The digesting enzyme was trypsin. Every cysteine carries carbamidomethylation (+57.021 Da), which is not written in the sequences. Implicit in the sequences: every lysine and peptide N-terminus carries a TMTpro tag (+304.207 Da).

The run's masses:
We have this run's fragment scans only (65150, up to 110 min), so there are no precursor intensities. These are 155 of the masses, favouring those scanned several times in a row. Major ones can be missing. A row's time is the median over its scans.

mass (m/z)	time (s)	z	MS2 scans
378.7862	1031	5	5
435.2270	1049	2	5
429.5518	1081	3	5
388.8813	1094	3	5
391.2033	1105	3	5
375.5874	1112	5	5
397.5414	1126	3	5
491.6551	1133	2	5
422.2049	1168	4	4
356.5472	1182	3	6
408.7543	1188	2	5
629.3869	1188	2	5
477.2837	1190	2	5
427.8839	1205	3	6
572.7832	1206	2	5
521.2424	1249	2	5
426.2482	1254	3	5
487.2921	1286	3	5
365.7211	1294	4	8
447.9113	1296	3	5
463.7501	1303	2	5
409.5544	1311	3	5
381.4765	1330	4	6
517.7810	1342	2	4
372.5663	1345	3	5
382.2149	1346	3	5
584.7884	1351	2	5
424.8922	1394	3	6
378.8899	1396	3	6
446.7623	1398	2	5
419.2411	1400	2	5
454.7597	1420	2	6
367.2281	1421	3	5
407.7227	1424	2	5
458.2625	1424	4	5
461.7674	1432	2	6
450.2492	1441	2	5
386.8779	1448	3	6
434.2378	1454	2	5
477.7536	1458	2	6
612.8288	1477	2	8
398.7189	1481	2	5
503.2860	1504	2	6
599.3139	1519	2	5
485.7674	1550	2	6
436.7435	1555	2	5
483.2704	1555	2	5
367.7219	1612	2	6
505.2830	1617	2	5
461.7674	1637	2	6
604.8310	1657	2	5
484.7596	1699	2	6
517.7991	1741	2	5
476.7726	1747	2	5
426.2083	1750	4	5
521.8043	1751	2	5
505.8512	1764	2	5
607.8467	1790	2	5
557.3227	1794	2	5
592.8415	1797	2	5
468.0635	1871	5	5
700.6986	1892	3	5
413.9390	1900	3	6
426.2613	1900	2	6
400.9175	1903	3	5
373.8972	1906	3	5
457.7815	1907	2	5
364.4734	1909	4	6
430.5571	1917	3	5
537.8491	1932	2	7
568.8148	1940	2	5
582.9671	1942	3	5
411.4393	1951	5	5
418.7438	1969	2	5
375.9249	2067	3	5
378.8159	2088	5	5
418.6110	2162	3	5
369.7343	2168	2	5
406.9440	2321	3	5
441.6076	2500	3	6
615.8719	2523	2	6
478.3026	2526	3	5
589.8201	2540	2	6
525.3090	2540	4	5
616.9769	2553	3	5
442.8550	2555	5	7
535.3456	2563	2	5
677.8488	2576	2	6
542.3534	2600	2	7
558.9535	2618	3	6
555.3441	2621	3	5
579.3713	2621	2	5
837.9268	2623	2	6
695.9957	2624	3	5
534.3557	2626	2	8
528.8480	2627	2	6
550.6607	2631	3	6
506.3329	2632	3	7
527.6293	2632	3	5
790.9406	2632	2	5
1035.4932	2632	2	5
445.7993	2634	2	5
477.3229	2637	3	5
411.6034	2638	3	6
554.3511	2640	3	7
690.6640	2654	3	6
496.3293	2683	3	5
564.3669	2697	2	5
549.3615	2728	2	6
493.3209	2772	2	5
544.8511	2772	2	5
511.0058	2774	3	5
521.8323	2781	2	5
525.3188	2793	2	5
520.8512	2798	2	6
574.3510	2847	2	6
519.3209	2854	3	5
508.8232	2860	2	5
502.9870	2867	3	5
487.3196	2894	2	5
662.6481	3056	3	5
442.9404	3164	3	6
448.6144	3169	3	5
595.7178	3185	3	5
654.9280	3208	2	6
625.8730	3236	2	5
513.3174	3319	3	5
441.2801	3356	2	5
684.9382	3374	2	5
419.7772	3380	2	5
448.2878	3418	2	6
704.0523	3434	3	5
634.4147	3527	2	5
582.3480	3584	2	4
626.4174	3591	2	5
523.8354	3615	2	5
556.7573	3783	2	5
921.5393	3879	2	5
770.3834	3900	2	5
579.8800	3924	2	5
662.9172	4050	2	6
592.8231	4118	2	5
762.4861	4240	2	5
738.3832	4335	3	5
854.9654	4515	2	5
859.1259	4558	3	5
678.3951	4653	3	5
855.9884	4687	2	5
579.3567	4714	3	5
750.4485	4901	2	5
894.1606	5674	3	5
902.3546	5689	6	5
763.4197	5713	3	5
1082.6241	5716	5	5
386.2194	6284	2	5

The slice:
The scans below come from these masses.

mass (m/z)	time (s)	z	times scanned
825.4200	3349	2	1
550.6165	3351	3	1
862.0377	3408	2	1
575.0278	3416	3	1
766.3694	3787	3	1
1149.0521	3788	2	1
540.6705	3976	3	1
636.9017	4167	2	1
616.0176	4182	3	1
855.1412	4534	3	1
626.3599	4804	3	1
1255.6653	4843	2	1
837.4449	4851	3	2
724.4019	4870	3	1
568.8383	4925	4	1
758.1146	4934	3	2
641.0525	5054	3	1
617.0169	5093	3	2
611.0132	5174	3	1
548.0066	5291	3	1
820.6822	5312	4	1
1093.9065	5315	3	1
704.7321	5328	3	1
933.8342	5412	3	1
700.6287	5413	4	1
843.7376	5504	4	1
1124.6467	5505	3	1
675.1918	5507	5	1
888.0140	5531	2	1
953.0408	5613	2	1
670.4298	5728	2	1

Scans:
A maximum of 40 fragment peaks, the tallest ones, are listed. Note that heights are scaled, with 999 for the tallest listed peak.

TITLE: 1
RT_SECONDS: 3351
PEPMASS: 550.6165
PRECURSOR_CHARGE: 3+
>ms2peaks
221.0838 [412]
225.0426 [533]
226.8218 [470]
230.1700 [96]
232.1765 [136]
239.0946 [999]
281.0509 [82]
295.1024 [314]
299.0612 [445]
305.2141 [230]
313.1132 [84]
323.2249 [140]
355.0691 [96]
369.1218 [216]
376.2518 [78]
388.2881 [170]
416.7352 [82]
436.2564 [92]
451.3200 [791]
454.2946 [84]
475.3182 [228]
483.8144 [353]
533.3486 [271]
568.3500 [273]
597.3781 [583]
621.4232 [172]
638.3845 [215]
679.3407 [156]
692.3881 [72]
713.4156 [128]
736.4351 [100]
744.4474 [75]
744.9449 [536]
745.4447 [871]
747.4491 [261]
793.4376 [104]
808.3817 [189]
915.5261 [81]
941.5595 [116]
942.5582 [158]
Match: MNEEEFDK (prob. 90%)
What each peak is: 451.3200 y1 | 713.4156 y3 | 436.2564 b1 | 679.3407 b3 | 808.3817 b4 | 305.2141 cleaved tag

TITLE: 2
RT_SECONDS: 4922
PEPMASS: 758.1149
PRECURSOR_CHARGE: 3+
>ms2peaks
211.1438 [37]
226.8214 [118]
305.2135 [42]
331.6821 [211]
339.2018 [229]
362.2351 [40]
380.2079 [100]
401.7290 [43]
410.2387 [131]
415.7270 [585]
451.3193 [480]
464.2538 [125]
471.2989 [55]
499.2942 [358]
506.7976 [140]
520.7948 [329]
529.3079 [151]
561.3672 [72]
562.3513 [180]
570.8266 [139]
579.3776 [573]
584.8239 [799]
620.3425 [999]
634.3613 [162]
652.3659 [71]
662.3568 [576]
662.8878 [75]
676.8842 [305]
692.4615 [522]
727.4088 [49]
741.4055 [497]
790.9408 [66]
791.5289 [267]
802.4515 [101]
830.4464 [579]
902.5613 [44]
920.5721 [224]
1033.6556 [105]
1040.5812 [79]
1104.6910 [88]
Match: GHYPAPLQALEVIQK (prob. 99%)
What each peak is: 451.3193 y1 | 579.3776 y2 | 692.4615 y3 | 791.5289 y4 | 920.5721 y5 | 1033.6556 y6 | 1104.6910 y7 | 362.2351 b1 | 499.2942 b2 | 662.3568 b3 | 331.6821 b3++ | 380.2079 b4++ | 830.4464 b5 | 415.7270 b5++ | 464.2538 b6++ | 1040.5812 b7 | 520.7948 b7++ | 584.8239 b8++ | 620.3425 b9++ | 676.8842 b10++ | 741.4055 b11++ | 790.9408 b12++ | 561.3672 y2-H2O | 562.3513 y2-NH3 | 902.5613 y5-H2O | 471.2989 a2 | 634.3613 a3 | 802.4515 a5 | 211.1438 int. PL | 339.2018 int. PLQ | 410.2387 int. APLQ | 652.3659 int. PLQALE | 305.2135 cleaved tag

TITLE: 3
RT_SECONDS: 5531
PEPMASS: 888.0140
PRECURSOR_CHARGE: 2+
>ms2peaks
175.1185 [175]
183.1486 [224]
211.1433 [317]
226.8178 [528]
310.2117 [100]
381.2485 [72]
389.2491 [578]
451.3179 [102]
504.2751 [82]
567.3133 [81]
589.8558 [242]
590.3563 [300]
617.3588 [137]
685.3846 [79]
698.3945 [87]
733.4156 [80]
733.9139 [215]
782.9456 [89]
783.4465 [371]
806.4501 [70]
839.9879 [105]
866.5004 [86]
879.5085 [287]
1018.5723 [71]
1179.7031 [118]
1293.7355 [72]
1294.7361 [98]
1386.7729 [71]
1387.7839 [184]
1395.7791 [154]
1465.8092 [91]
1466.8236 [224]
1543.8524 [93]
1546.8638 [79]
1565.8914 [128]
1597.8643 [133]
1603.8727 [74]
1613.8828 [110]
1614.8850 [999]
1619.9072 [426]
Match: no reliable match

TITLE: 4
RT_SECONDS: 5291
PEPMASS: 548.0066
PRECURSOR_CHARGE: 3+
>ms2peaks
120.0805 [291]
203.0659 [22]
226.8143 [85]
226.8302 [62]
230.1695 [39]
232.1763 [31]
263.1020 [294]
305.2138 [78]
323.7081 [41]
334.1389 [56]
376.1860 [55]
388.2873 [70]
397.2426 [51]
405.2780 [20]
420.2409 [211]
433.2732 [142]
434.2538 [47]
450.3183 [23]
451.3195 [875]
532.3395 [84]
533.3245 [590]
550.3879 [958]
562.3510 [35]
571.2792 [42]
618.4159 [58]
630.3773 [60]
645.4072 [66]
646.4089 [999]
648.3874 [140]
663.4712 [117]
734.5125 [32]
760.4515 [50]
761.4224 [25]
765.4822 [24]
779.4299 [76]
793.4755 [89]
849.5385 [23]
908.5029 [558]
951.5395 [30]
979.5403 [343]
Match: DLLFDAIVK (prob. 99%)
What each peak is: 451.3195 y1 | 550.3879 y2 | 663.4712 y3 | 734.5125 y4 | 849.5385 y5 | 420.2409 b1 | 533.3245 b2 | 646.4089 b3 | 793.4755 b4 | 908.5029 b5 | 979.5403 b6 | 618.4159 a3 | 765.4822 a4 | 951.5395 a6 | 263.1020 int. FD | 334.1389 int. FDA | 376.1860 int. LFD | 120.0805 Imm-F | 305.2138 cleaved tag

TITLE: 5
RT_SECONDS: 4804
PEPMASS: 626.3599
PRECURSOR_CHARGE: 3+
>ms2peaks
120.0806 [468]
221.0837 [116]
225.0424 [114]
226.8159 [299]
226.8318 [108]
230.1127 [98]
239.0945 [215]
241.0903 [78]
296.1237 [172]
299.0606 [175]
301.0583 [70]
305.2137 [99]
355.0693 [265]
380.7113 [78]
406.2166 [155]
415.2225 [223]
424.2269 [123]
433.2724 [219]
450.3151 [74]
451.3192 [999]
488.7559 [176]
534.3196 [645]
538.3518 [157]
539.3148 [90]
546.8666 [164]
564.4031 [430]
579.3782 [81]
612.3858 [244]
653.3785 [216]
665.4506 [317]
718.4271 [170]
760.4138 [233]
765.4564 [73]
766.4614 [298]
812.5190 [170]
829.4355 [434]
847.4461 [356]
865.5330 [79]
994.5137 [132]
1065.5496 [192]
Match: QTPESFAFTLK (prob. 99%)
What each peak is: 451.3192 y1 | 564.4031 y2 | 665.4506 y3 | 812.5190 y4 | 433.2724 b1 | 534.3196 b2 | 760.4138 b4 | 847.4461 b5 | 994.5137 b6 | 1065.5496 b7 | 829.4355 b5-H2O | 120.0806 Imm-F | 305.2137 cleaved tag

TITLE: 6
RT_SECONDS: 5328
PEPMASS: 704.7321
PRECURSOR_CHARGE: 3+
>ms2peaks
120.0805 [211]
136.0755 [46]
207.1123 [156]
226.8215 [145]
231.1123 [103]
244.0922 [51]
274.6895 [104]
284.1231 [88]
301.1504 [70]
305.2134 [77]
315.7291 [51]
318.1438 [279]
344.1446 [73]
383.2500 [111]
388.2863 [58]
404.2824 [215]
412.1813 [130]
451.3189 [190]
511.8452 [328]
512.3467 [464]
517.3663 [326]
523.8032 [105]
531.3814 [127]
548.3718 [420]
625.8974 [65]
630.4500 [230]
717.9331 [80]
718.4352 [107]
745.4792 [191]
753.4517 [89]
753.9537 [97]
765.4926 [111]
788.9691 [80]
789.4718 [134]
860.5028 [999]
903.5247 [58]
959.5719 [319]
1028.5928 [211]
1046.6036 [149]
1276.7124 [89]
Match: LDLVDAM[Oxidation]IQGADPK selected as M+2 (prob. 40%)
What each peak is: 451.3189 y1 | 548.3718 y2 | 274.6895 y2++ | 745.4792 b4 | 860.5028 b5 | 244.0922 int. GAD | 284.1231 int. ADP | 305.2134 cleaved tag

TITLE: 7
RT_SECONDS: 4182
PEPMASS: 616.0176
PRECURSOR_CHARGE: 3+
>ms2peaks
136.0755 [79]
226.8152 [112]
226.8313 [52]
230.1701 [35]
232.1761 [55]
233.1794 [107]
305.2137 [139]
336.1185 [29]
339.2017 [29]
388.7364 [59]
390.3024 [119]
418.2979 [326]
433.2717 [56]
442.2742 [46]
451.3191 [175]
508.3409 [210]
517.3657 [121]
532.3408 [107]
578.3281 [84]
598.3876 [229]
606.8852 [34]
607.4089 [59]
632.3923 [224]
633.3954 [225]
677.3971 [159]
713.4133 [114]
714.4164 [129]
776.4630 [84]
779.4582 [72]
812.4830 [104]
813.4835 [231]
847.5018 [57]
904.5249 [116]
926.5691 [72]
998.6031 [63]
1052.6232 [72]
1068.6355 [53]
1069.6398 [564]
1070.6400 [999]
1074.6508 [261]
Match: ICVVAGYGDVGK (prob. 99%)
What each peak is: 451.3191 y1 | 508.3409 y2 | 607.4089 y3 | 779.4582 y5 | 418.2979 b1 | 578.3281 b2 | 677.3971 b3 | 776.4630 b4 | 847.5018 b5 | 904.5249 b6 | 390.3024 a1 | 336.1185 int. YGD | 136.0755 Imm-Y | 305.2137 cleaved tag

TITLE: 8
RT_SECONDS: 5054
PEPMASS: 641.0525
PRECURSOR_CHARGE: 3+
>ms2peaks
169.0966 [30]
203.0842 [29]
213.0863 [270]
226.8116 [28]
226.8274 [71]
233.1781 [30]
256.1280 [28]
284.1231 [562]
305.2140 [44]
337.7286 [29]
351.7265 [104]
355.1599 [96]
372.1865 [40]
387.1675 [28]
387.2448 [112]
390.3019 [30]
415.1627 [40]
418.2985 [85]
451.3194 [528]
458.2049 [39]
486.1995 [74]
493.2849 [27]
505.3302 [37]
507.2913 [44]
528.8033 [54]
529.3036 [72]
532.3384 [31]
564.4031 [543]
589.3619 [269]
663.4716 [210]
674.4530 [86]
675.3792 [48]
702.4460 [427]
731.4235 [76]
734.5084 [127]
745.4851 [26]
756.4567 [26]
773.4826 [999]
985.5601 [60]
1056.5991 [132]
Match: INGIAPDAMAVLK (prob. 99%)
What each peak is: 451.3194 y1 | 564.4031 y2 | 663.4716 y3 | 734.5084 y4 | 418.2985 b1 | 532.3384 b2 | 589.3619 b3 | 702.4460 b4 | 773.4826 b5 | 985.5601 b7 | 1056.5991 b8 | 756.4567 b5-NH3 | 390.3019 a1 | 674.4530 a4 | 745.4851 a5 | 169.0966 int. AP | 203.0842 int. AM | 213.0863 int. PD | 284.1231 int. APD | 355.1599 int. APDA | 415.1627 int. PDAM | 486.1995 int. PDAMA | 305.2140 cleaved tag

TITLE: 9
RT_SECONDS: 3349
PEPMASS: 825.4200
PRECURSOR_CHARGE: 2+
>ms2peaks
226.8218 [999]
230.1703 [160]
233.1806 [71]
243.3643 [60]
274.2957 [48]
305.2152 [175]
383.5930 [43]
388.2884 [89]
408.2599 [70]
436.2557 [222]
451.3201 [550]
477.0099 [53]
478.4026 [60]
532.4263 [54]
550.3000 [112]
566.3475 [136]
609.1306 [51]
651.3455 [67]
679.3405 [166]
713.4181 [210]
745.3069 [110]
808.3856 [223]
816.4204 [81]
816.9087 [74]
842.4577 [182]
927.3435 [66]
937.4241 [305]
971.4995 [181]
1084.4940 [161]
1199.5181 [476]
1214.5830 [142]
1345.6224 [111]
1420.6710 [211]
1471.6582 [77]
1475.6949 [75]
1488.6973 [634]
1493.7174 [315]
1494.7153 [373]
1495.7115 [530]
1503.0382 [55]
Same neutral mass as scan 1, in a different charge state and at about the same time. Shared peaks include scan 1's b1, b3, b4, y1 and y3.
Match: MNEEEFDK (prob. 99%)
What each peak is: 451.3201 y1 | 566.3475 y2 | 713.4181 y3 | 842.4577 y4 | 971.4995 y5 | 1214.5830 y7 | 436.2557 b1 | 550.3000 b2 | 679.3405 b3 | 808.3856 b4 | 937.4241 b5 | 1084.4940 b6 | 1199.5181 b7 | 408.2599 a1 | 651.3455 a3 | 816.4204 prec-H2O++ | 816.9087 prec-NH3++ | 305.2152 cleaved tag

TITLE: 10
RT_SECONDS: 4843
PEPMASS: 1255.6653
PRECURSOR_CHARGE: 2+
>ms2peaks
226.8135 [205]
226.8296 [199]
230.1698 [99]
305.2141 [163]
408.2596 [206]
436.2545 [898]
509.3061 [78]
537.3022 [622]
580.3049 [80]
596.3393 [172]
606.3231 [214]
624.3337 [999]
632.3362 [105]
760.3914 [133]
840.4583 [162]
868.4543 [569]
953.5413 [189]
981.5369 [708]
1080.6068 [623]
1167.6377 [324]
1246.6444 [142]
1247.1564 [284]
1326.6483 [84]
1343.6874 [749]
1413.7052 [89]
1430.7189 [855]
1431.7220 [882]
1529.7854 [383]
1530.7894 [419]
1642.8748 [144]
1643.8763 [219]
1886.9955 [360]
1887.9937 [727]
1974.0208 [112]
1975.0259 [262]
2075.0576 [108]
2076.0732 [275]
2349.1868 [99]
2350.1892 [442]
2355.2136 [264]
Match: MTSPFLVSPGSTQIQNTIER (prob. 99%)
What each peak is: 632.3362 y5 | 760.3914 y6 | 1246.6444 y11 | 1343.6874 y12 | 1430.7189 y13 | 1529.7854 y14 | 1642.8748 y15 | 1886.9955 y17 | 1974.0208 y18 | 2075.0576 y19 | 436.2545 b1 | 537.3022 b2 | 624.3337 b3 | 868.4543 b5 | 981.5369 b6 | 1080.6068 b7 | 1167.6377 b8 | 1413.7052 y13-NH3 | 606.3231 b3-H2O | 1975.0259 b16-H2O | 2076.0732 b17-H2O | 408.2596 a1 | 509.3061 a2 | 596.3393 a3 | 840.4583 a5 | 953.5413 a6 | 1247.1564 prec-NH3++ | 305.2141 cleaved tag | 1431.7220 y13 13C | 1530.7894 y14 13C | 1643.8763 y15 13C | 1887.9937 y17 13C

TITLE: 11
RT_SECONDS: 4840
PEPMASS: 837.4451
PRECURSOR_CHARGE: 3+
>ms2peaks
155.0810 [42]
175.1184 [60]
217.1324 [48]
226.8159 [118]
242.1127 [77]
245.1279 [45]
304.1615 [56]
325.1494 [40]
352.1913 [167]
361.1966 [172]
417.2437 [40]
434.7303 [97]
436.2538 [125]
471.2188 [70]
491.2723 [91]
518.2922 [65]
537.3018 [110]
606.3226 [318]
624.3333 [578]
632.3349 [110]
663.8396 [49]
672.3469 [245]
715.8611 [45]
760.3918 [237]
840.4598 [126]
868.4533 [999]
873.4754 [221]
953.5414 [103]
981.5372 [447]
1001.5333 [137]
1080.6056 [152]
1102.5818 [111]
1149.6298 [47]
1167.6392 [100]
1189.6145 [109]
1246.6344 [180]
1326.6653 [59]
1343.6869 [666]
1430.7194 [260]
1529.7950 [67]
The same neutral mass as scan 10, at another charge and at about the same time. The peaks in common include that scan's b7, b8, y5, y6, y11, y12, y13 and y14.
Match: MTSPFLVSPGSTQIQNTIER (prob. 99%)
What each peak is: 175.1184 y1 | 304.1615 y2 | 417.2437 y3 | 518.2922 y4 | 632.3349 y5 | 760.3918 y6 | 873.4754 y7 | 1001.5333 y8 | 1102.5818 y9 | 1189.6145 y10 | 1246.6344 y11 | 1343.6869 y12 | 672.3469 y12++ | 1430.7194 y13 | 715.8611 y13++ | 1529.7950 y14 | 436.2538 b1 | 537.3018 b2 | 624.3333 b3 | 868.4533 b5 | 981.5372 b6 | 1080.6056 b7 | 1167.6392 b8 | 1326.6653 y12-NH3 | 663.8396 y12-NH3++ | 606.3226 b3-H2O | 1149.6298 b8-H2O | 840.4598 a5 | 953.5414 a6 | 155.0810 int. PG | 217.1324 int. PF-CO | 242.1127 int. SPG | 245.1279 int. PF | 471.2188 int. PGSTQ

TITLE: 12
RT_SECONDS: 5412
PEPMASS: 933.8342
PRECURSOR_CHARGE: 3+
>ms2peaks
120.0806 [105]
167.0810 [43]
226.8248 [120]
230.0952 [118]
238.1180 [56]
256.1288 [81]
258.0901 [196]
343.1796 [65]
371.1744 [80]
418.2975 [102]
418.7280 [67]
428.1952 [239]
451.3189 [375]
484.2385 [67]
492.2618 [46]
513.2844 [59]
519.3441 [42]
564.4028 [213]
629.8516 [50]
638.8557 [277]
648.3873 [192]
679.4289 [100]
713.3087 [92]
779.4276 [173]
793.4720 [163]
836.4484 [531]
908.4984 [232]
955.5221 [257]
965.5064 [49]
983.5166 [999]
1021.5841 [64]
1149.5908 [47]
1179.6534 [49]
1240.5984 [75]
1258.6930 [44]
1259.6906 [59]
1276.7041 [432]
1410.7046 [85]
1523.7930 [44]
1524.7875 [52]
Match: LTEMGFPCIGLPGTIDNDIK (prob. 99%)
What each peak is: 451.3189 y1 | 564.4028 y2 | 679.4289 y3 | 793.4720 y4 | 908.4984 y5 | 1021.5841 y6 | 1179.6534 y8 | 1276.7041 y9 | 638.8557 y9++ | 418.2975 b1 | 519.3441 b2 | 648.3873 b3 | 779.4276 b4 | 836.4484 b5 | 983.5166 b6 | 1240.5984 b8 | 1410.7046 b10 | 1523.7930 b11 | 1258.6930 y9-H2O | 629.8516 y9-H2O++ | 965.5064 b6-H2O | 955.5221 a6 | 230.0952 int. PC-CO | 238.1180 int. PGT-H2O | 256.1288 int. PGT | 258.0901 int. PC | 371.1744 int. PCI | 428.1952 int. PCIG | 484.2385 int. PGTID | 120.0806 Imm-F | 1259.6906 y9-H2O 13C | 1524.7875 b11 13C

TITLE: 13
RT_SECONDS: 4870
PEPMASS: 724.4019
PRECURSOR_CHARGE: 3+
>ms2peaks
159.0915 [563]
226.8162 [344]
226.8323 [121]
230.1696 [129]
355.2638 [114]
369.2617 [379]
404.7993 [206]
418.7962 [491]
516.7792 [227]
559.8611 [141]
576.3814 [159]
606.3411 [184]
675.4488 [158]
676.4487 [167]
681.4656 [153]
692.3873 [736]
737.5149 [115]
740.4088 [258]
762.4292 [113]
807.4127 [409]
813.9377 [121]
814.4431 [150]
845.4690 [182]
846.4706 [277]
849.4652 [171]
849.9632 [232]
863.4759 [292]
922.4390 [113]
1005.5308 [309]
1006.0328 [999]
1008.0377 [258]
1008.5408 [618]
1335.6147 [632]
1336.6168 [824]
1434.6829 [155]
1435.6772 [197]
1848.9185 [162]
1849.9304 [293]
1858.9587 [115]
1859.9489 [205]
Match: KVPANMDDFAWLR (prob. 99%)
What each peak is: 692.3873 y5 | 807.4127 y6 | 922.4390 y7 | 1335.6147 y11 | 1434.6829 y12 | 737.5149 b1 | 369.2617 b1++ | 418.7962 b2++ | 559.8611 b5++ | 740.4088 b8++ | 813.9377 b9++ | 849.4652 b10++ | 159.0915 Imm-W | 814.4431 b9++ 13C | 849.9632 b10++ 13C | 1336.6168 y11 13C | 1435.6772 y12 13C

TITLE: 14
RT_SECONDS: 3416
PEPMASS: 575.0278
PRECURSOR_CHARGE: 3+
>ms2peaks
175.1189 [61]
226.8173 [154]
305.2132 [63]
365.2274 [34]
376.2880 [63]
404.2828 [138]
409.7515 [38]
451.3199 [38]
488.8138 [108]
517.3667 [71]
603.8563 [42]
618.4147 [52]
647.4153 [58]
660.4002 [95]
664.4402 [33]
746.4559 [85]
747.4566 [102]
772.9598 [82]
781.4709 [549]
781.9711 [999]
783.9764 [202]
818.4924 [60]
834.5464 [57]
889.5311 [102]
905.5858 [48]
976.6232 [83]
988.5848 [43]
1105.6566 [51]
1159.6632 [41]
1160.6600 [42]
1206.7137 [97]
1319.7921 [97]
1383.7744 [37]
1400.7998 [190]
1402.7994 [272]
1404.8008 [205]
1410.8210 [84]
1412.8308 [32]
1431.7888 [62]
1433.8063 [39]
Match: VLTEAAVAGKR (prob. 99%)
What each peak is: 175.1189 y1 | 664.4402 y3 | 834.5464 y5 | 905.5858 y6 | 976.6232 y7 | 488.8138 y7++ | 1105.6566 y8 | 1206.7137 y9 | 603.8563 y9++ | 1319.7921 y10 | 660.4002 y10++ | 404.2828 b1 | 517.3667 b2 | 618.4147 b3 | 747.4566 b4 | 818.4924 b5 | 889.5311 b6 | 647.4153 y3-NH3 | 376.2880 a1 | 305.2132 cleaved tag

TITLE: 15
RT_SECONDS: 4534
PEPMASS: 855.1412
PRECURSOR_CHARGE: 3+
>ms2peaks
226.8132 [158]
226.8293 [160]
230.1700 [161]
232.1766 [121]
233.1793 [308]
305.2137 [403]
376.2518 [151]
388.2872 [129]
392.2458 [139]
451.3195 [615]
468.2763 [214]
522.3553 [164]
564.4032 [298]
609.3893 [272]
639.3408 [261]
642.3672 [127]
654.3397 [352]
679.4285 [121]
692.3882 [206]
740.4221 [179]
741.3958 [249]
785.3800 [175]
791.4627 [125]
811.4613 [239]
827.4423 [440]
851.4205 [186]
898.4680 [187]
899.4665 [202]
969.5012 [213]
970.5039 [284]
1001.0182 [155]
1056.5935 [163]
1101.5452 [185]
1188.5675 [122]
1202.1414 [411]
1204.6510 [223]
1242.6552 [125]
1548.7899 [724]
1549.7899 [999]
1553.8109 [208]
Match: GYNPDKGPGFGWDLK (prob. 90%)
What each peak is: 451.3195 y1 | 564.4032 y2 | 679.4285 y3 | 639.3408 b3 | 851.4205 b5 | 642.3672 b6++ | 305.2137 cleaved tag
Probably co-isolated: YADMLAMSAK, charge 2, m/z 854.96; its peaks: 522.3553 y2 | 609.3893 y3 | 654.3397 b3 | 785.3800 b4 | 811.4613 y5 | 898.4680 b5 | 969.5012 b6

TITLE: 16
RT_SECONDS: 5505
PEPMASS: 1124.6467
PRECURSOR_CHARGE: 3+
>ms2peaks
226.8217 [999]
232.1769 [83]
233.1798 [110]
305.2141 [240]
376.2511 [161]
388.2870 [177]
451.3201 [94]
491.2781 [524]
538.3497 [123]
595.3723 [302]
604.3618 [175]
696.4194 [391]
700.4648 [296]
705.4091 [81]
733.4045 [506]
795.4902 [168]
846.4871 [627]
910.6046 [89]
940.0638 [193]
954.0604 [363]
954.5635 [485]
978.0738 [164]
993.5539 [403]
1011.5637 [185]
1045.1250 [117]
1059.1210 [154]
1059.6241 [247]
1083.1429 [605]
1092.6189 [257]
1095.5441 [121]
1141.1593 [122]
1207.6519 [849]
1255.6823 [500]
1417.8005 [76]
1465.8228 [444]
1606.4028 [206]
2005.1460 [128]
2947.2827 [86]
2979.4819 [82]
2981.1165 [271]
Match: ADLEIFVDPLGKPLPFSEVTGSK (prob. 99%)
What each peak is: 451.3201 y1 | 538.3497 y2 | 595.3723 y3 | 696.4194 y4 | 795.4902 y5 | 1011.5637 y7 | 1255.6823 y9 | 1465.8228 y11 | 978.0738 y13++ | 1083.1429 y15++ | 376.2511 b1 | 491.2781 b2 | 604.3618 b3 | 733.4045 b4 | 846.4871 b5 | 993.5539 b6 | 1092.6189 b7 | 1207.6519 b8 | 1417.8005 b10 | 954.0604 b12++ | 1059.1210 b14++ | 705.4091 a4 | 700.4648 int. PLGK | 910.6046 int. PLGKPL | 305.2141 cleaved tag | 954.5635 b12++ 13C | 1059.6241 b14++ 13C

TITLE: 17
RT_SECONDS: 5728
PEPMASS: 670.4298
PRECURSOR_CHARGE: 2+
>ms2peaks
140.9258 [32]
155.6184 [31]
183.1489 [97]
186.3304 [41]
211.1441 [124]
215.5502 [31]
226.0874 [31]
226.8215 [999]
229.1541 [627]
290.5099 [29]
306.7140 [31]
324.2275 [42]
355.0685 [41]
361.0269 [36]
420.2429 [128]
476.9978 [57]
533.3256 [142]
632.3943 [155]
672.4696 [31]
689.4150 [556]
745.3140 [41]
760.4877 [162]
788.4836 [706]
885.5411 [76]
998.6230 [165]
Match: DIVGVPIIPL (prob. 99%)
What each peak is: 229.1541 y2 | 420.2429 b1 | 533.3256 b2 | 632.3943 b3 | 689.4150 b4 | 788.4836 b5 | 885.5411 b6 | 998.6230 b7 | 211.1441 y2-H2O | 324.2275 y3-H2O | 760.4877 a5

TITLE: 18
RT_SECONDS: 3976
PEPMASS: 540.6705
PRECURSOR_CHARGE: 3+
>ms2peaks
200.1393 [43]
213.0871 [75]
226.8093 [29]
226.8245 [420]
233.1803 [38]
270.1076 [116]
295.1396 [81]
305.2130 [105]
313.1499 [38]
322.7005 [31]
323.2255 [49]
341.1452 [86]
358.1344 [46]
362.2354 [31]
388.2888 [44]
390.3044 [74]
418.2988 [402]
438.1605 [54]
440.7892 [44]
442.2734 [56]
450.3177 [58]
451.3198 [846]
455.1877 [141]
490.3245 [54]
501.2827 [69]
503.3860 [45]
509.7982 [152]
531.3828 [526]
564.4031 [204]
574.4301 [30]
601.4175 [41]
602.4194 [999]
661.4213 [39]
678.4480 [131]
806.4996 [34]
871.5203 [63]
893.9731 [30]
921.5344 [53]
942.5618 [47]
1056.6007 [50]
Match: LIAPN[Deamidated]GANIK (prob. 98%)
What each peak is: 451.3198 y1 | 564.4031 y2 | 678.4480 y3 | 806.4996 y5 | 921.5344 y6 | 509.7982 y7++ | 418.2988 b1 | 531.3828 b2 | 602.4194 b3 | 871.5203 b6 | 942.5618 b7 | 1056.6007 b8 | 661.4213 y3-NH3 | 501.2827 y7-NH3++ | 390.3044 a1 | 503.3860 a2 | 574.4301 a3 | 213.0871 int. PN[Deamidated] | 270.1076 int. PN[Deamidated]G | 341.1452 int. APN[Deamidated]G | 358.1344 int. N[Deamidated]GAN | 455.1877 int. PN[Deamidated]GAN | 305.2130 cleaved tag

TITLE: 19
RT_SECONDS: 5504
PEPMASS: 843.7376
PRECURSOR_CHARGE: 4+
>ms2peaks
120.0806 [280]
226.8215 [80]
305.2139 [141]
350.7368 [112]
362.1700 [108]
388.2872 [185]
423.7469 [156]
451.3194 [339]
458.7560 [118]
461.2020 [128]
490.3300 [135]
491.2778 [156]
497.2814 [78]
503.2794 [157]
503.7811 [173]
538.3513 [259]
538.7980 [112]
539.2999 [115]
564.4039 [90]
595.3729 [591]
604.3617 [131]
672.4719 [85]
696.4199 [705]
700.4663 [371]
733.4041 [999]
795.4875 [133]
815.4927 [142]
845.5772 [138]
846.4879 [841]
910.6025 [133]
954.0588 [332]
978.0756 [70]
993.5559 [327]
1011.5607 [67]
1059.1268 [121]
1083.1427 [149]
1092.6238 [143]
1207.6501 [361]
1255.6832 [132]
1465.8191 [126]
The same neutral mass as scan 16, at another charge and at about the same time. Recurring here: scan 16's y3, y4, y5, y7, y9, y11, y13++ and y15++.
Match: ADLEIFVDPLGKPLPFSEVTGSK (prob. 99%)
What each peak is: 451.3194 y1 | 538.3513 y2 | 595.3729 y3 | 696.4199 y4 | 795.4875 y5 | 1011.5607 y7 | 1255.6832 y9 | 1465.8191 y11 | 978.0756 y13++ | 1083.1427 y15++ | 491.2778 b2 | 604.3617 b3 | 733.4041 b4 | 846.4879 b5 | 993.5559 b6 | 1092.6238 b7 | 1207.6501 b8 | 954.0588 b12++ | 1059.1268 b14++ | 497.2814 y7-H2O++ | 362.1700 int. FVD | 461.2020 int. PFSE | 490.3300 int. GK | 700.4663 int. PLGK | 910.6025 int. PLGKPL | 120.0806 Imm-F | 305.2139 cleaved tag

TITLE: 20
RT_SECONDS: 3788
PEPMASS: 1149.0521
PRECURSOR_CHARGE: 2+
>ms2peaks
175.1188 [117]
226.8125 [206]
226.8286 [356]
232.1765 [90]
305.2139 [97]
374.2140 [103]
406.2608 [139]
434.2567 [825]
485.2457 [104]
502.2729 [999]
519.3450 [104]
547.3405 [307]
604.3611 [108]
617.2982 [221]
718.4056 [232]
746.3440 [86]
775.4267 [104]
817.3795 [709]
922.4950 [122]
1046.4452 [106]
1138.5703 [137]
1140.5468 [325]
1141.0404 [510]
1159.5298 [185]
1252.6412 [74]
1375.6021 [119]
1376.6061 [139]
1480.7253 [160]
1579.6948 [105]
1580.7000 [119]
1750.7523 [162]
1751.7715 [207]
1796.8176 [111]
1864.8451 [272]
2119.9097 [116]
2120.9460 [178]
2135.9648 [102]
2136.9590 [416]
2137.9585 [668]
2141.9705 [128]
Match: EIGNGFSELNDAEDQAQR (prob. 99%)
What each peak is: 175.1188 y1 | 374.2140 y3 | 502.2729 y4 | 617.2982 y5 | 746.3440 y6 | 817.3795 y7 | 1046.4452 y9 | 1159.5298 y10 | 1375.6021 y12 | 1579.6948 y14 | 1750.7523 y16 | 434.2567 b1 | 547.3405 b2 | 604.3611 b3 | 718.4056 b4 | 775.4267 b5 | 922.4950 b6 | 1138.5703 b8 | 1480.7253 b11 | 485.2457 y4-NH3 | 406.2608 a1 | 519.3450 a2 | 1140.5468 prec-NH3++ | 305.2139 cleaved tag | 1141.0404 prec-NH3++ 13C | 1376.6061 y12 13C | 1580.7000 y14 13C

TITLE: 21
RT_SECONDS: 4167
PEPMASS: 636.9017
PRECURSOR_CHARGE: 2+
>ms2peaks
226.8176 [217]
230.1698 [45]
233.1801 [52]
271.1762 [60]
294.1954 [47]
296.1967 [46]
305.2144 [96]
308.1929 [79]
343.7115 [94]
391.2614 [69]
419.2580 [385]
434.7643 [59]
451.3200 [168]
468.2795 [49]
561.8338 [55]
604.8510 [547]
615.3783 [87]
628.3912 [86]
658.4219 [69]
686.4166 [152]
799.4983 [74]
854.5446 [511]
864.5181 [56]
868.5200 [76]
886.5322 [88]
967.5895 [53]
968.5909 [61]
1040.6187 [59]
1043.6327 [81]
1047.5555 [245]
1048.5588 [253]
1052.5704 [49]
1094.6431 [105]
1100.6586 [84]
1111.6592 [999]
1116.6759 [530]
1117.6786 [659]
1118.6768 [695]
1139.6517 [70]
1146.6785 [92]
Match: NPVALSVLR (prob. 98%)
What each peak is: 294.1954 y5++ | 658.4219 y6 | 854.5446 y8 | 419.2580 b1 | 615.3783 b3 | 686.4166 b4 | 799.4983 b5 | 886.5322 b6 | 271.1762 y2-NH3 | 868.5200 b6-H2O | 967.5895 b7-H2O | 391.2614 a1 | 628.3912 prec-NH3++ | 468.2795 int. PVALS | 305.2144 cleaved tag | 968.5909 b7-H2O 13C

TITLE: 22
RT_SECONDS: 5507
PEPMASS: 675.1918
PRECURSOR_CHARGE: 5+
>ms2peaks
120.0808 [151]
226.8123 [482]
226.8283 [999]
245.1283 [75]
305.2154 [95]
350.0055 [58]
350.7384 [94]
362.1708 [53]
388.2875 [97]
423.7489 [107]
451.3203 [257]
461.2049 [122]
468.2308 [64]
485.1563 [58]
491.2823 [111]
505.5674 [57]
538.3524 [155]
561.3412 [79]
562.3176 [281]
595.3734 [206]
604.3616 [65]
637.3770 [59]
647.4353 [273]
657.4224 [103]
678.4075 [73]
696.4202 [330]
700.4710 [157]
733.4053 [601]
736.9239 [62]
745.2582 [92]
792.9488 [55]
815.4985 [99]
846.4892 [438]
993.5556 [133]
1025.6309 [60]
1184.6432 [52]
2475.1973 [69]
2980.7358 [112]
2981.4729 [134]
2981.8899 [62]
Same neutral mass as scan 19, at another charge and at about the same time. Shared peaks include scan 19's b3, b4, b5, b6, y1, y2, y3 and y4.
Match: ADLEIFVDPLGKPLPFSEVTGSK (prob. 90%)
What each peak is: 451.3203 y1 | 538.3524 y2 | 595.3734 y3 | 696.4202 y4 | 491.2823 b2 | 604.3616 b3 | 733.4053 b4 | 846.4892 b5 | 993.5556 b6 | 678.4075 y4-H2O | 362.1708 int. FVD | 461.2049 int. PFSE | 700.4710 int. PLGK | 120.0808 Imm-F | 305.2154 cleaved tag

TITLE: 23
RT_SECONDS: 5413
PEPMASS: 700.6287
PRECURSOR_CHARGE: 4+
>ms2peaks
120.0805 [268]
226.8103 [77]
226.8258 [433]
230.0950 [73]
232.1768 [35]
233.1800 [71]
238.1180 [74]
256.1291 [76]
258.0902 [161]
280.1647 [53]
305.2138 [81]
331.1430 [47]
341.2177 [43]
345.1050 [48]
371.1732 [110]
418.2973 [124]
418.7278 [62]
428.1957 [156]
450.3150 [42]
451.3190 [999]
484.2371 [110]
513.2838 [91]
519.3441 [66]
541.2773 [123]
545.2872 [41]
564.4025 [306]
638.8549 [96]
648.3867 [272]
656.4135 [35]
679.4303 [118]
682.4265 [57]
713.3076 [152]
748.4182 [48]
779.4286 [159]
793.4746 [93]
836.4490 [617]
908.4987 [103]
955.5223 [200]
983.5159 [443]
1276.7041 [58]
Same neutral mass as scan 12, at another charge and at about the same time. The peaks in common include scan 12's b6, y1, y2, y3, y4, y5, y9 and y9++.
Match: LTEMGFPCIGLPGTIDNDIK (prob. 99%)
What each peak is: 451.3190 y1 | 564.4025 y2 | 679.4303 y3 | 793.4746 y4 | 908.4987 y5 | 1276.7041 y9 | 638.8549 y9++ | 418.2973 b1 | 519.3441 b2 | 648.3867 b3 | 779.4286 b4 | 836.4490 b5 | 983.5159 b6 | 955.5223 a6 | 230.0950 int. PC-CO | 238.1180 int. PGT-H2O | 256.1291 int. PGT | 258.0902 int. PC | 331.1430 int. CIG | 345.1050 int. DND | 371.1732 int. PCI | 428.1957 int. PCIG | 484.2371 int. PGTID | 541.2773 int. PCIGL | 120.0805 Imm-F | 305.2138 cleaved tag

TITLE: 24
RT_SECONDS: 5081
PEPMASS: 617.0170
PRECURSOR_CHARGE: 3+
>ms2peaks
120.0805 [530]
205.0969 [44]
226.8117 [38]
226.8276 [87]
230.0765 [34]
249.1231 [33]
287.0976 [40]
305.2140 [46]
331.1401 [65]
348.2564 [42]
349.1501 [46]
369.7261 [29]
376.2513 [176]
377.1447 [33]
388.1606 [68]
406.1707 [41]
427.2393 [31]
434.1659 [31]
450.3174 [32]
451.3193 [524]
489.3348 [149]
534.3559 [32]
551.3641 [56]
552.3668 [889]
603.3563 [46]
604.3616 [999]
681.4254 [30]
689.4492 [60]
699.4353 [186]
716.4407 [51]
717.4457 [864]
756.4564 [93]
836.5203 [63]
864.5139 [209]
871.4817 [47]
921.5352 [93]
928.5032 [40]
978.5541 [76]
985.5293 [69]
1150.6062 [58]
Match: AIDLFGGN[Deamidated]GFTK (prob. 99%)
What each peak is: 451.3193 y1 | 552.3668 y2 | 699.4353 y3 | 756.4564 y4 | 871.4817 y5 | 928.5032 y6 | 985.5293 y7 | 376.2513 b1 | 489.3348 b2 | 604.3616 b3 | 717.4457 b4 | 864.5139 b5 | 921.5352 b6 | 978.5541 b7 | 1150.6062 b9 | 534.3559 y2-H2O | 681.4254 y3-H2O | 369.7261 y4-H2O++ | 427.2393 y5-H2O++ | 348.2564 a1 | 689.4492 a4 | 836.5203 a5 | 205.0969 int. FG | 230.0765 int. GGN[Deamidated] | 249.1231 int. FT | 287.0976 int. GGN[Deamidated]G | 377.1447 int. FGGN[Deamidated] | 120.0805 Imm-F | 305.2140 cleaved tag

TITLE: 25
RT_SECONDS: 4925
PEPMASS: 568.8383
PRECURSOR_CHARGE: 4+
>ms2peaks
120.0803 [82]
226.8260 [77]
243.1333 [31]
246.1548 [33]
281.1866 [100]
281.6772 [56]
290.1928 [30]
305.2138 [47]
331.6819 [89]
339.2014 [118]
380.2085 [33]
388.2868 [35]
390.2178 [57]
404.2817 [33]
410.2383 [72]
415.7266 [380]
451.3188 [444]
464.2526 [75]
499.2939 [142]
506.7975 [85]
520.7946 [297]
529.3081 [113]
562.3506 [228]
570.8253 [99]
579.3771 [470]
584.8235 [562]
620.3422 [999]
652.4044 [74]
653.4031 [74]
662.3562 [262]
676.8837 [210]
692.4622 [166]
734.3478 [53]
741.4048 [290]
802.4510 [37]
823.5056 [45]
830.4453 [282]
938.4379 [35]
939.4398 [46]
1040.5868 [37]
The same neutral mass as scan 2, in a different charge state and at about the same time. The peaks in common include scan 2's b7++, b8++, b9++, b10++, b11++, y1, y2 and y3.
Match: GHYPAPLQALEVIQK (prob. 99%)
What each peak is: 451.3188 y1 | 579.3771 y2 | 290.1928 y2++ | 692.4622 y3 | 499.2939 b2 | 662.3562 b3 | 331.6819 b3++ | 380.2085 b4++ | 830.4453 b5 | 415.7266 b5++ | 464.2526 b6++ | 1040.5868 b7 | 520.7946 b7++ | 584.8235 b8++ | 620.3422 b9++ | 676.8837 b10++ | 741.4048 b11++ | 562.3506 y2-NH3 | 281.6772 y2-NH3++ | 802.4510 a5 | 243.1333 int. LE | 339.2014 int. PLQ | 410.2383 int. APLQ | 305.2138 cleaved tag

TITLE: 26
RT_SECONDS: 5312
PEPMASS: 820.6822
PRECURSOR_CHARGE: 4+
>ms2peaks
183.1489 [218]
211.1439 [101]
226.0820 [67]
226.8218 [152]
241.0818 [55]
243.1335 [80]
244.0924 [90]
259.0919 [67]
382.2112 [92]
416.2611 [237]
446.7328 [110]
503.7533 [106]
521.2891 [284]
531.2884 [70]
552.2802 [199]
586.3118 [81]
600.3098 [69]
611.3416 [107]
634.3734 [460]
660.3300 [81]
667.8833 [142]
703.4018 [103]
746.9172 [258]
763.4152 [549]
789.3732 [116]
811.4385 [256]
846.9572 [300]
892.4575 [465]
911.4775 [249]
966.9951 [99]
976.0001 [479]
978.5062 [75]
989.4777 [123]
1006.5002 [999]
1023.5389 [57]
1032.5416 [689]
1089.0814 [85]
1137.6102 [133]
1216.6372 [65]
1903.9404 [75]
Match: SELEENPILEEAESALKEEDLQR (prob. 99%)
What each peak is: 416.2611 y3 | 531.2884 y4 | 660.3300 y5 | 789.3732 y6 | 611.3416 y7++ | 667.8833 y8++ | 703.4018 y9++ | 746.9172 y10++ | 811.4385 y11++ | 846.9572 y12++ | 911.4775 y13++ | 976.0001 y14++ | 1032.5416 y15++ | 1089.0814 y16++ | 1137.6102 y17++ | 521.2891 b2 | 634.3734 b3 | 763.4152 b4 | 892.4575 b5 | 1006.5002 b6 | 1216.6372 b8 | 966.9951 y14-H2O++ | 1023.5389 y15-H2O++ | 989.4777 b6-NH3 | 978.5062 a6 | 183.1489 int. PI-CO | 211.1439 int. PI | 226.0820 int. EN-H2O | 241.0818 int. EE-H2O | 243.1335 int. EL | 244.0924 int. EN | 259.0919 int. EE

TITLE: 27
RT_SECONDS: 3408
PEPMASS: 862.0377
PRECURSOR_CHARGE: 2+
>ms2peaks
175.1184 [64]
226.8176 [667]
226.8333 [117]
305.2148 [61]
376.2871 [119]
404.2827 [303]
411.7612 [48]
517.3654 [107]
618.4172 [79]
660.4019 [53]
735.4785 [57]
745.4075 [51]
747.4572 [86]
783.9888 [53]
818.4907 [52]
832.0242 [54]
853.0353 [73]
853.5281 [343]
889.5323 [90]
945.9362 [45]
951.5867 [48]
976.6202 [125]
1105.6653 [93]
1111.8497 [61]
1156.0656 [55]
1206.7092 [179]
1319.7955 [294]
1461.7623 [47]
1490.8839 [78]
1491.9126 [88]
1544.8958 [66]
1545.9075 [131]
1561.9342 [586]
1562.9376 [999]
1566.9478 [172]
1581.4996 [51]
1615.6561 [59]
Same neutral mass as scan 14, in a different charge state and at about the same time. Shared peaks include scan 14's b5, b6, y1, y7, y8, y9, y10 and y10++.
Match: VLTEAAVAGKR (prob. 99%)
What each peak is: 175.1184 y1 | 735.4785 y4 | 976.6202 y7 | 1105.6653 y8 | 1206.7092 y9 | 1319.7955 y10 | 660.4019 y10++ | 404.2827 b1 | 517.3654 b2 | 618.4172 b3 | 747.4572 b4 | 818.4907 b5 | 889.5323 b6 | 376.2871 a1 | 853.0353 prec-H2O++ | 853.5281 prec-NH3++ | 305.2148 cleaved tag

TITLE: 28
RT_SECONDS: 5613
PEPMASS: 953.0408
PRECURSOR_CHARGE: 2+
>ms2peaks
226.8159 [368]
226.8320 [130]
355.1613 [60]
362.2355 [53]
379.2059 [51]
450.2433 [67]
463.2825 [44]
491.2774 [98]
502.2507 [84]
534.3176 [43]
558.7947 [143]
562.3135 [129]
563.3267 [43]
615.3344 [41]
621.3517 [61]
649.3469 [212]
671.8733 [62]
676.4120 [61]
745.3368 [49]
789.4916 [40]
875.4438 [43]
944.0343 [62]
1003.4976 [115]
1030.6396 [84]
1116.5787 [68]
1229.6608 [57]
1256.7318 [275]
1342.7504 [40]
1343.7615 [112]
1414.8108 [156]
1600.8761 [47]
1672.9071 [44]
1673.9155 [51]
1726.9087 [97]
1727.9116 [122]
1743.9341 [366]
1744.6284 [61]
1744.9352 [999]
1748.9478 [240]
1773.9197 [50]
Match: GEASPEQILLLAFGR (prob. 99%)
What each peak is: 379.2059 y3 | 450.2433 y4 | 563.3267 y5 | 676.4120 y6 | 789.4916 y7 | 1030.6396 y9 | 1256.7318 y11 | 1343.7615 y12 | 1414.8108 y13 | 362.2355 b1 | 491.2774 b2 | 562.3135 b3 | 649.3469 b4 | 875.4438 b6 | 1003.4976 b7 | 1116.5787 b8 | 1229.6608 b9 | 1342.7504 b10 | 1673.9155 b13 | 463.2825 a2 | 534.3176 a3 | 621.3517 a4 | 944.0343 prec-H2O++ | 355.1613 int. PEQ

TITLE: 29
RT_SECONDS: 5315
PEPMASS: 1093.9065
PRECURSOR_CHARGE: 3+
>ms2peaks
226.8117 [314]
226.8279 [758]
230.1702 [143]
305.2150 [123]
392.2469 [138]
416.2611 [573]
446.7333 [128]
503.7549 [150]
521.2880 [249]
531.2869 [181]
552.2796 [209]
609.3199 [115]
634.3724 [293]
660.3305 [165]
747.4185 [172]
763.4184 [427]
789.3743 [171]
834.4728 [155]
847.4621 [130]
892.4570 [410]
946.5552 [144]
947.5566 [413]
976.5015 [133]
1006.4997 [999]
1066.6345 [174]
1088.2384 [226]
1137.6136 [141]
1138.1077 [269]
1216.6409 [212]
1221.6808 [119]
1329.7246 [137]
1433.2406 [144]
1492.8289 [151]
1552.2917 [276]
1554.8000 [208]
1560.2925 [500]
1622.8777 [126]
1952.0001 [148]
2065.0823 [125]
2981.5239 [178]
Same neutral mass as scan 26, at another charge and at about the same time. Shared peaks include that scan's b5, b6, b8, y3, y4, y5, y6 and y17++.
Match: SELEENPILEEAESALKEEDLQR (prob. 99%)
What each peak is: 416.2611 y3 | 531.2869 y4 | 660.3305 y5 | 789.3743 y6 | 1221.6808 y7 | 1492.8289 y10 | 1137.6136 y17++ | 392.2469 b1 | 521.2880 b2 | 634.3724 b3 | 763.4184 b4 | 892.4570 b5 | 1006.4997 b6 | 1216.6409 b8 | 1329.7246 b9 | 1088.2384 prec-NH3+++ | 305.2150 cleaved tag | 1138.1077 y17++ 13C

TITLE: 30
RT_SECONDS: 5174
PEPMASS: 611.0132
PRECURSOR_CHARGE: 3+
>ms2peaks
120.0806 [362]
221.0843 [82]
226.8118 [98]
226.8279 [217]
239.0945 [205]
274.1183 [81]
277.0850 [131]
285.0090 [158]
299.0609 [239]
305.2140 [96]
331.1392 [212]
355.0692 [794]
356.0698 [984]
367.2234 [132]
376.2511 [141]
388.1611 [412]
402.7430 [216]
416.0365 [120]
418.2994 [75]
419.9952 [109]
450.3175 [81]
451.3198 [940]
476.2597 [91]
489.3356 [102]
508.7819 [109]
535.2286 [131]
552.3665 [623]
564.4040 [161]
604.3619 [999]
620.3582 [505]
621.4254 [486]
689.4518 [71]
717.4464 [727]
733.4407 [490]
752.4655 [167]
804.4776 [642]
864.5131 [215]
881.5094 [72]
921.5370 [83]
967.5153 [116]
Relative to scan 24, this peptide measures about 18.01 Da lighter. The peaks in common include that scan's b1, b2, b3, b4, b5, b6, y1 and y2. Shifted by that mass: scan 24's y7 to 967.5153.
Match: AIDLFGGN[Ammonia-loss]GFTK (prob. 70%)
What each peak is: 451.3198 y1 | 552.3665 y2 | 967.5153 y7 | 376.2511 b1 | 489.3356 b2 | 604.3619 b3 | 717.4464 b4 | 864.5131 b5 | 921.5370 b6 | 689.4518 a4 | 120.0806 Imm-F | 305.2140 cleaved tag

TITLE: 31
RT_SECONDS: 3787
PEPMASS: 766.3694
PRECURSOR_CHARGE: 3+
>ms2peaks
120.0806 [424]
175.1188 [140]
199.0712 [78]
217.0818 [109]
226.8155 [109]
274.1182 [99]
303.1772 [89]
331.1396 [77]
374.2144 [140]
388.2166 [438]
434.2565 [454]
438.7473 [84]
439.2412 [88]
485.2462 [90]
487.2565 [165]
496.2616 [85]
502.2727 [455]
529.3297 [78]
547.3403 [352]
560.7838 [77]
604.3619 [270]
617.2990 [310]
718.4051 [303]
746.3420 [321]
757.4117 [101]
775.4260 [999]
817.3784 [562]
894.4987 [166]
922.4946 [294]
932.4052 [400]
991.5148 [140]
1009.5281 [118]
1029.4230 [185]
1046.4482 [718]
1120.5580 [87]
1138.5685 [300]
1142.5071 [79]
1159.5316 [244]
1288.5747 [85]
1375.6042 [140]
Same neutral mass as scan 20, at another charge and at about the same time. Shared peaks include that scan's y3, y4, y5, y6, y7, y9, y10 and y12.
Match: EIGNGFSELNDAEDQAQR (prob. 99%)
What each peak is: 175.1188 y1 | 303.1772 y2 | 374.2144 y3 | 502.2727 y4 | 617.2990 y5 | 746.3420 y6 | 817.3784 y7 | 932.4052 y8 | 1046.4482 y9 | 1159.5316 y10 | 1288.5747 y11 | 1375.6042 y12 | 434.2565 b1 | 547.3403 b2 | 604.3619 b3 | 718.4051 b4 | 775.4260 b5 | 922.4946 b6 | 1009.5281 b7 | 1138.5685 b8 | 485.2462 y4-NH3 | 1029.4230 y9-NH3 | 1142.5071 y10-NH3 | 529.3297 b2-H2O | 757.4117 b5-H2O | 991.5148 b7-H2O | 1120.5580 b8-H2O | 894.4987 a6 | 199.0712 int. SE-H2O | 217.0818 int. SE | 120.0806 Imm-F

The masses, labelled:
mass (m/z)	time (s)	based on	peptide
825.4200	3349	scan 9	MNEEEFDK
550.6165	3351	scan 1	MNEEEFDK
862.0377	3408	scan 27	VLTEAAVAGKR
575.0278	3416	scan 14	VLTEAAVAGKR
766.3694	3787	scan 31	EIGNGFSELNDAEDQAQR
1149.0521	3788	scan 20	EIGNGFSELNDAEDQAQR
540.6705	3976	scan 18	LIAPN[Deamidated]GANIK
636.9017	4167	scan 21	NPVALSVLR
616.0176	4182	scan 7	ICVVAGYGDVGK
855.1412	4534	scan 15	GYNPDKGPGFGWDLK
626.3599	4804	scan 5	QTPESFAFTLK
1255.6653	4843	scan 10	MTSPFLVSPGSTQIQNTIER
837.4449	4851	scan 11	MTSPFLVSPGSTQIQNTIER
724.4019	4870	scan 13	KVPANMDDFAWLR
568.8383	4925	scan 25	GHYPAPLQALEVIQK
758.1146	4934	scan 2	GHYPAPLQALEVIQK
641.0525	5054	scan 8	INGIAPDAMAVLK
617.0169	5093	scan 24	AIDLFGGN[Deamidated]GFTK
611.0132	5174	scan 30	AIDLFGGN[Ammonia-loss]GFTK (uncertain)
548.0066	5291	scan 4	DLLFDAIVK
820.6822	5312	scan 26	SELEENPILEEAESALKEEDLQR
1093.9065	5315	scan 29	SELEENPILEEAESALKEEDLQR
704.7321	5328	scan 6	LDLVDAM[Oxidation]IQGADPK selected as M+2 (only a guess)
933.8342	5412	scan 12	LTEMGFPCIGLPGTIDNDIK
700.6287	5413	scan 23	LTEMGFPCIGLPGTIDNDIK
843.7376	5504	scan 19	ADLEIFVDPLGKPLPFSEVTGSK
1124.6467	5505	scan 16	ADLEIFVDPLGKPLPFSEVTGSK
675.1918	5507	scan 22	ADLEIFVDPLGKPLPFSEVTGSK
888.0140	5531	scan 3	unknown
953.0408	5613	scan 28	GEASPEQILLLAFGR
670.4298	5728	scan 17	DIVGVPIIPL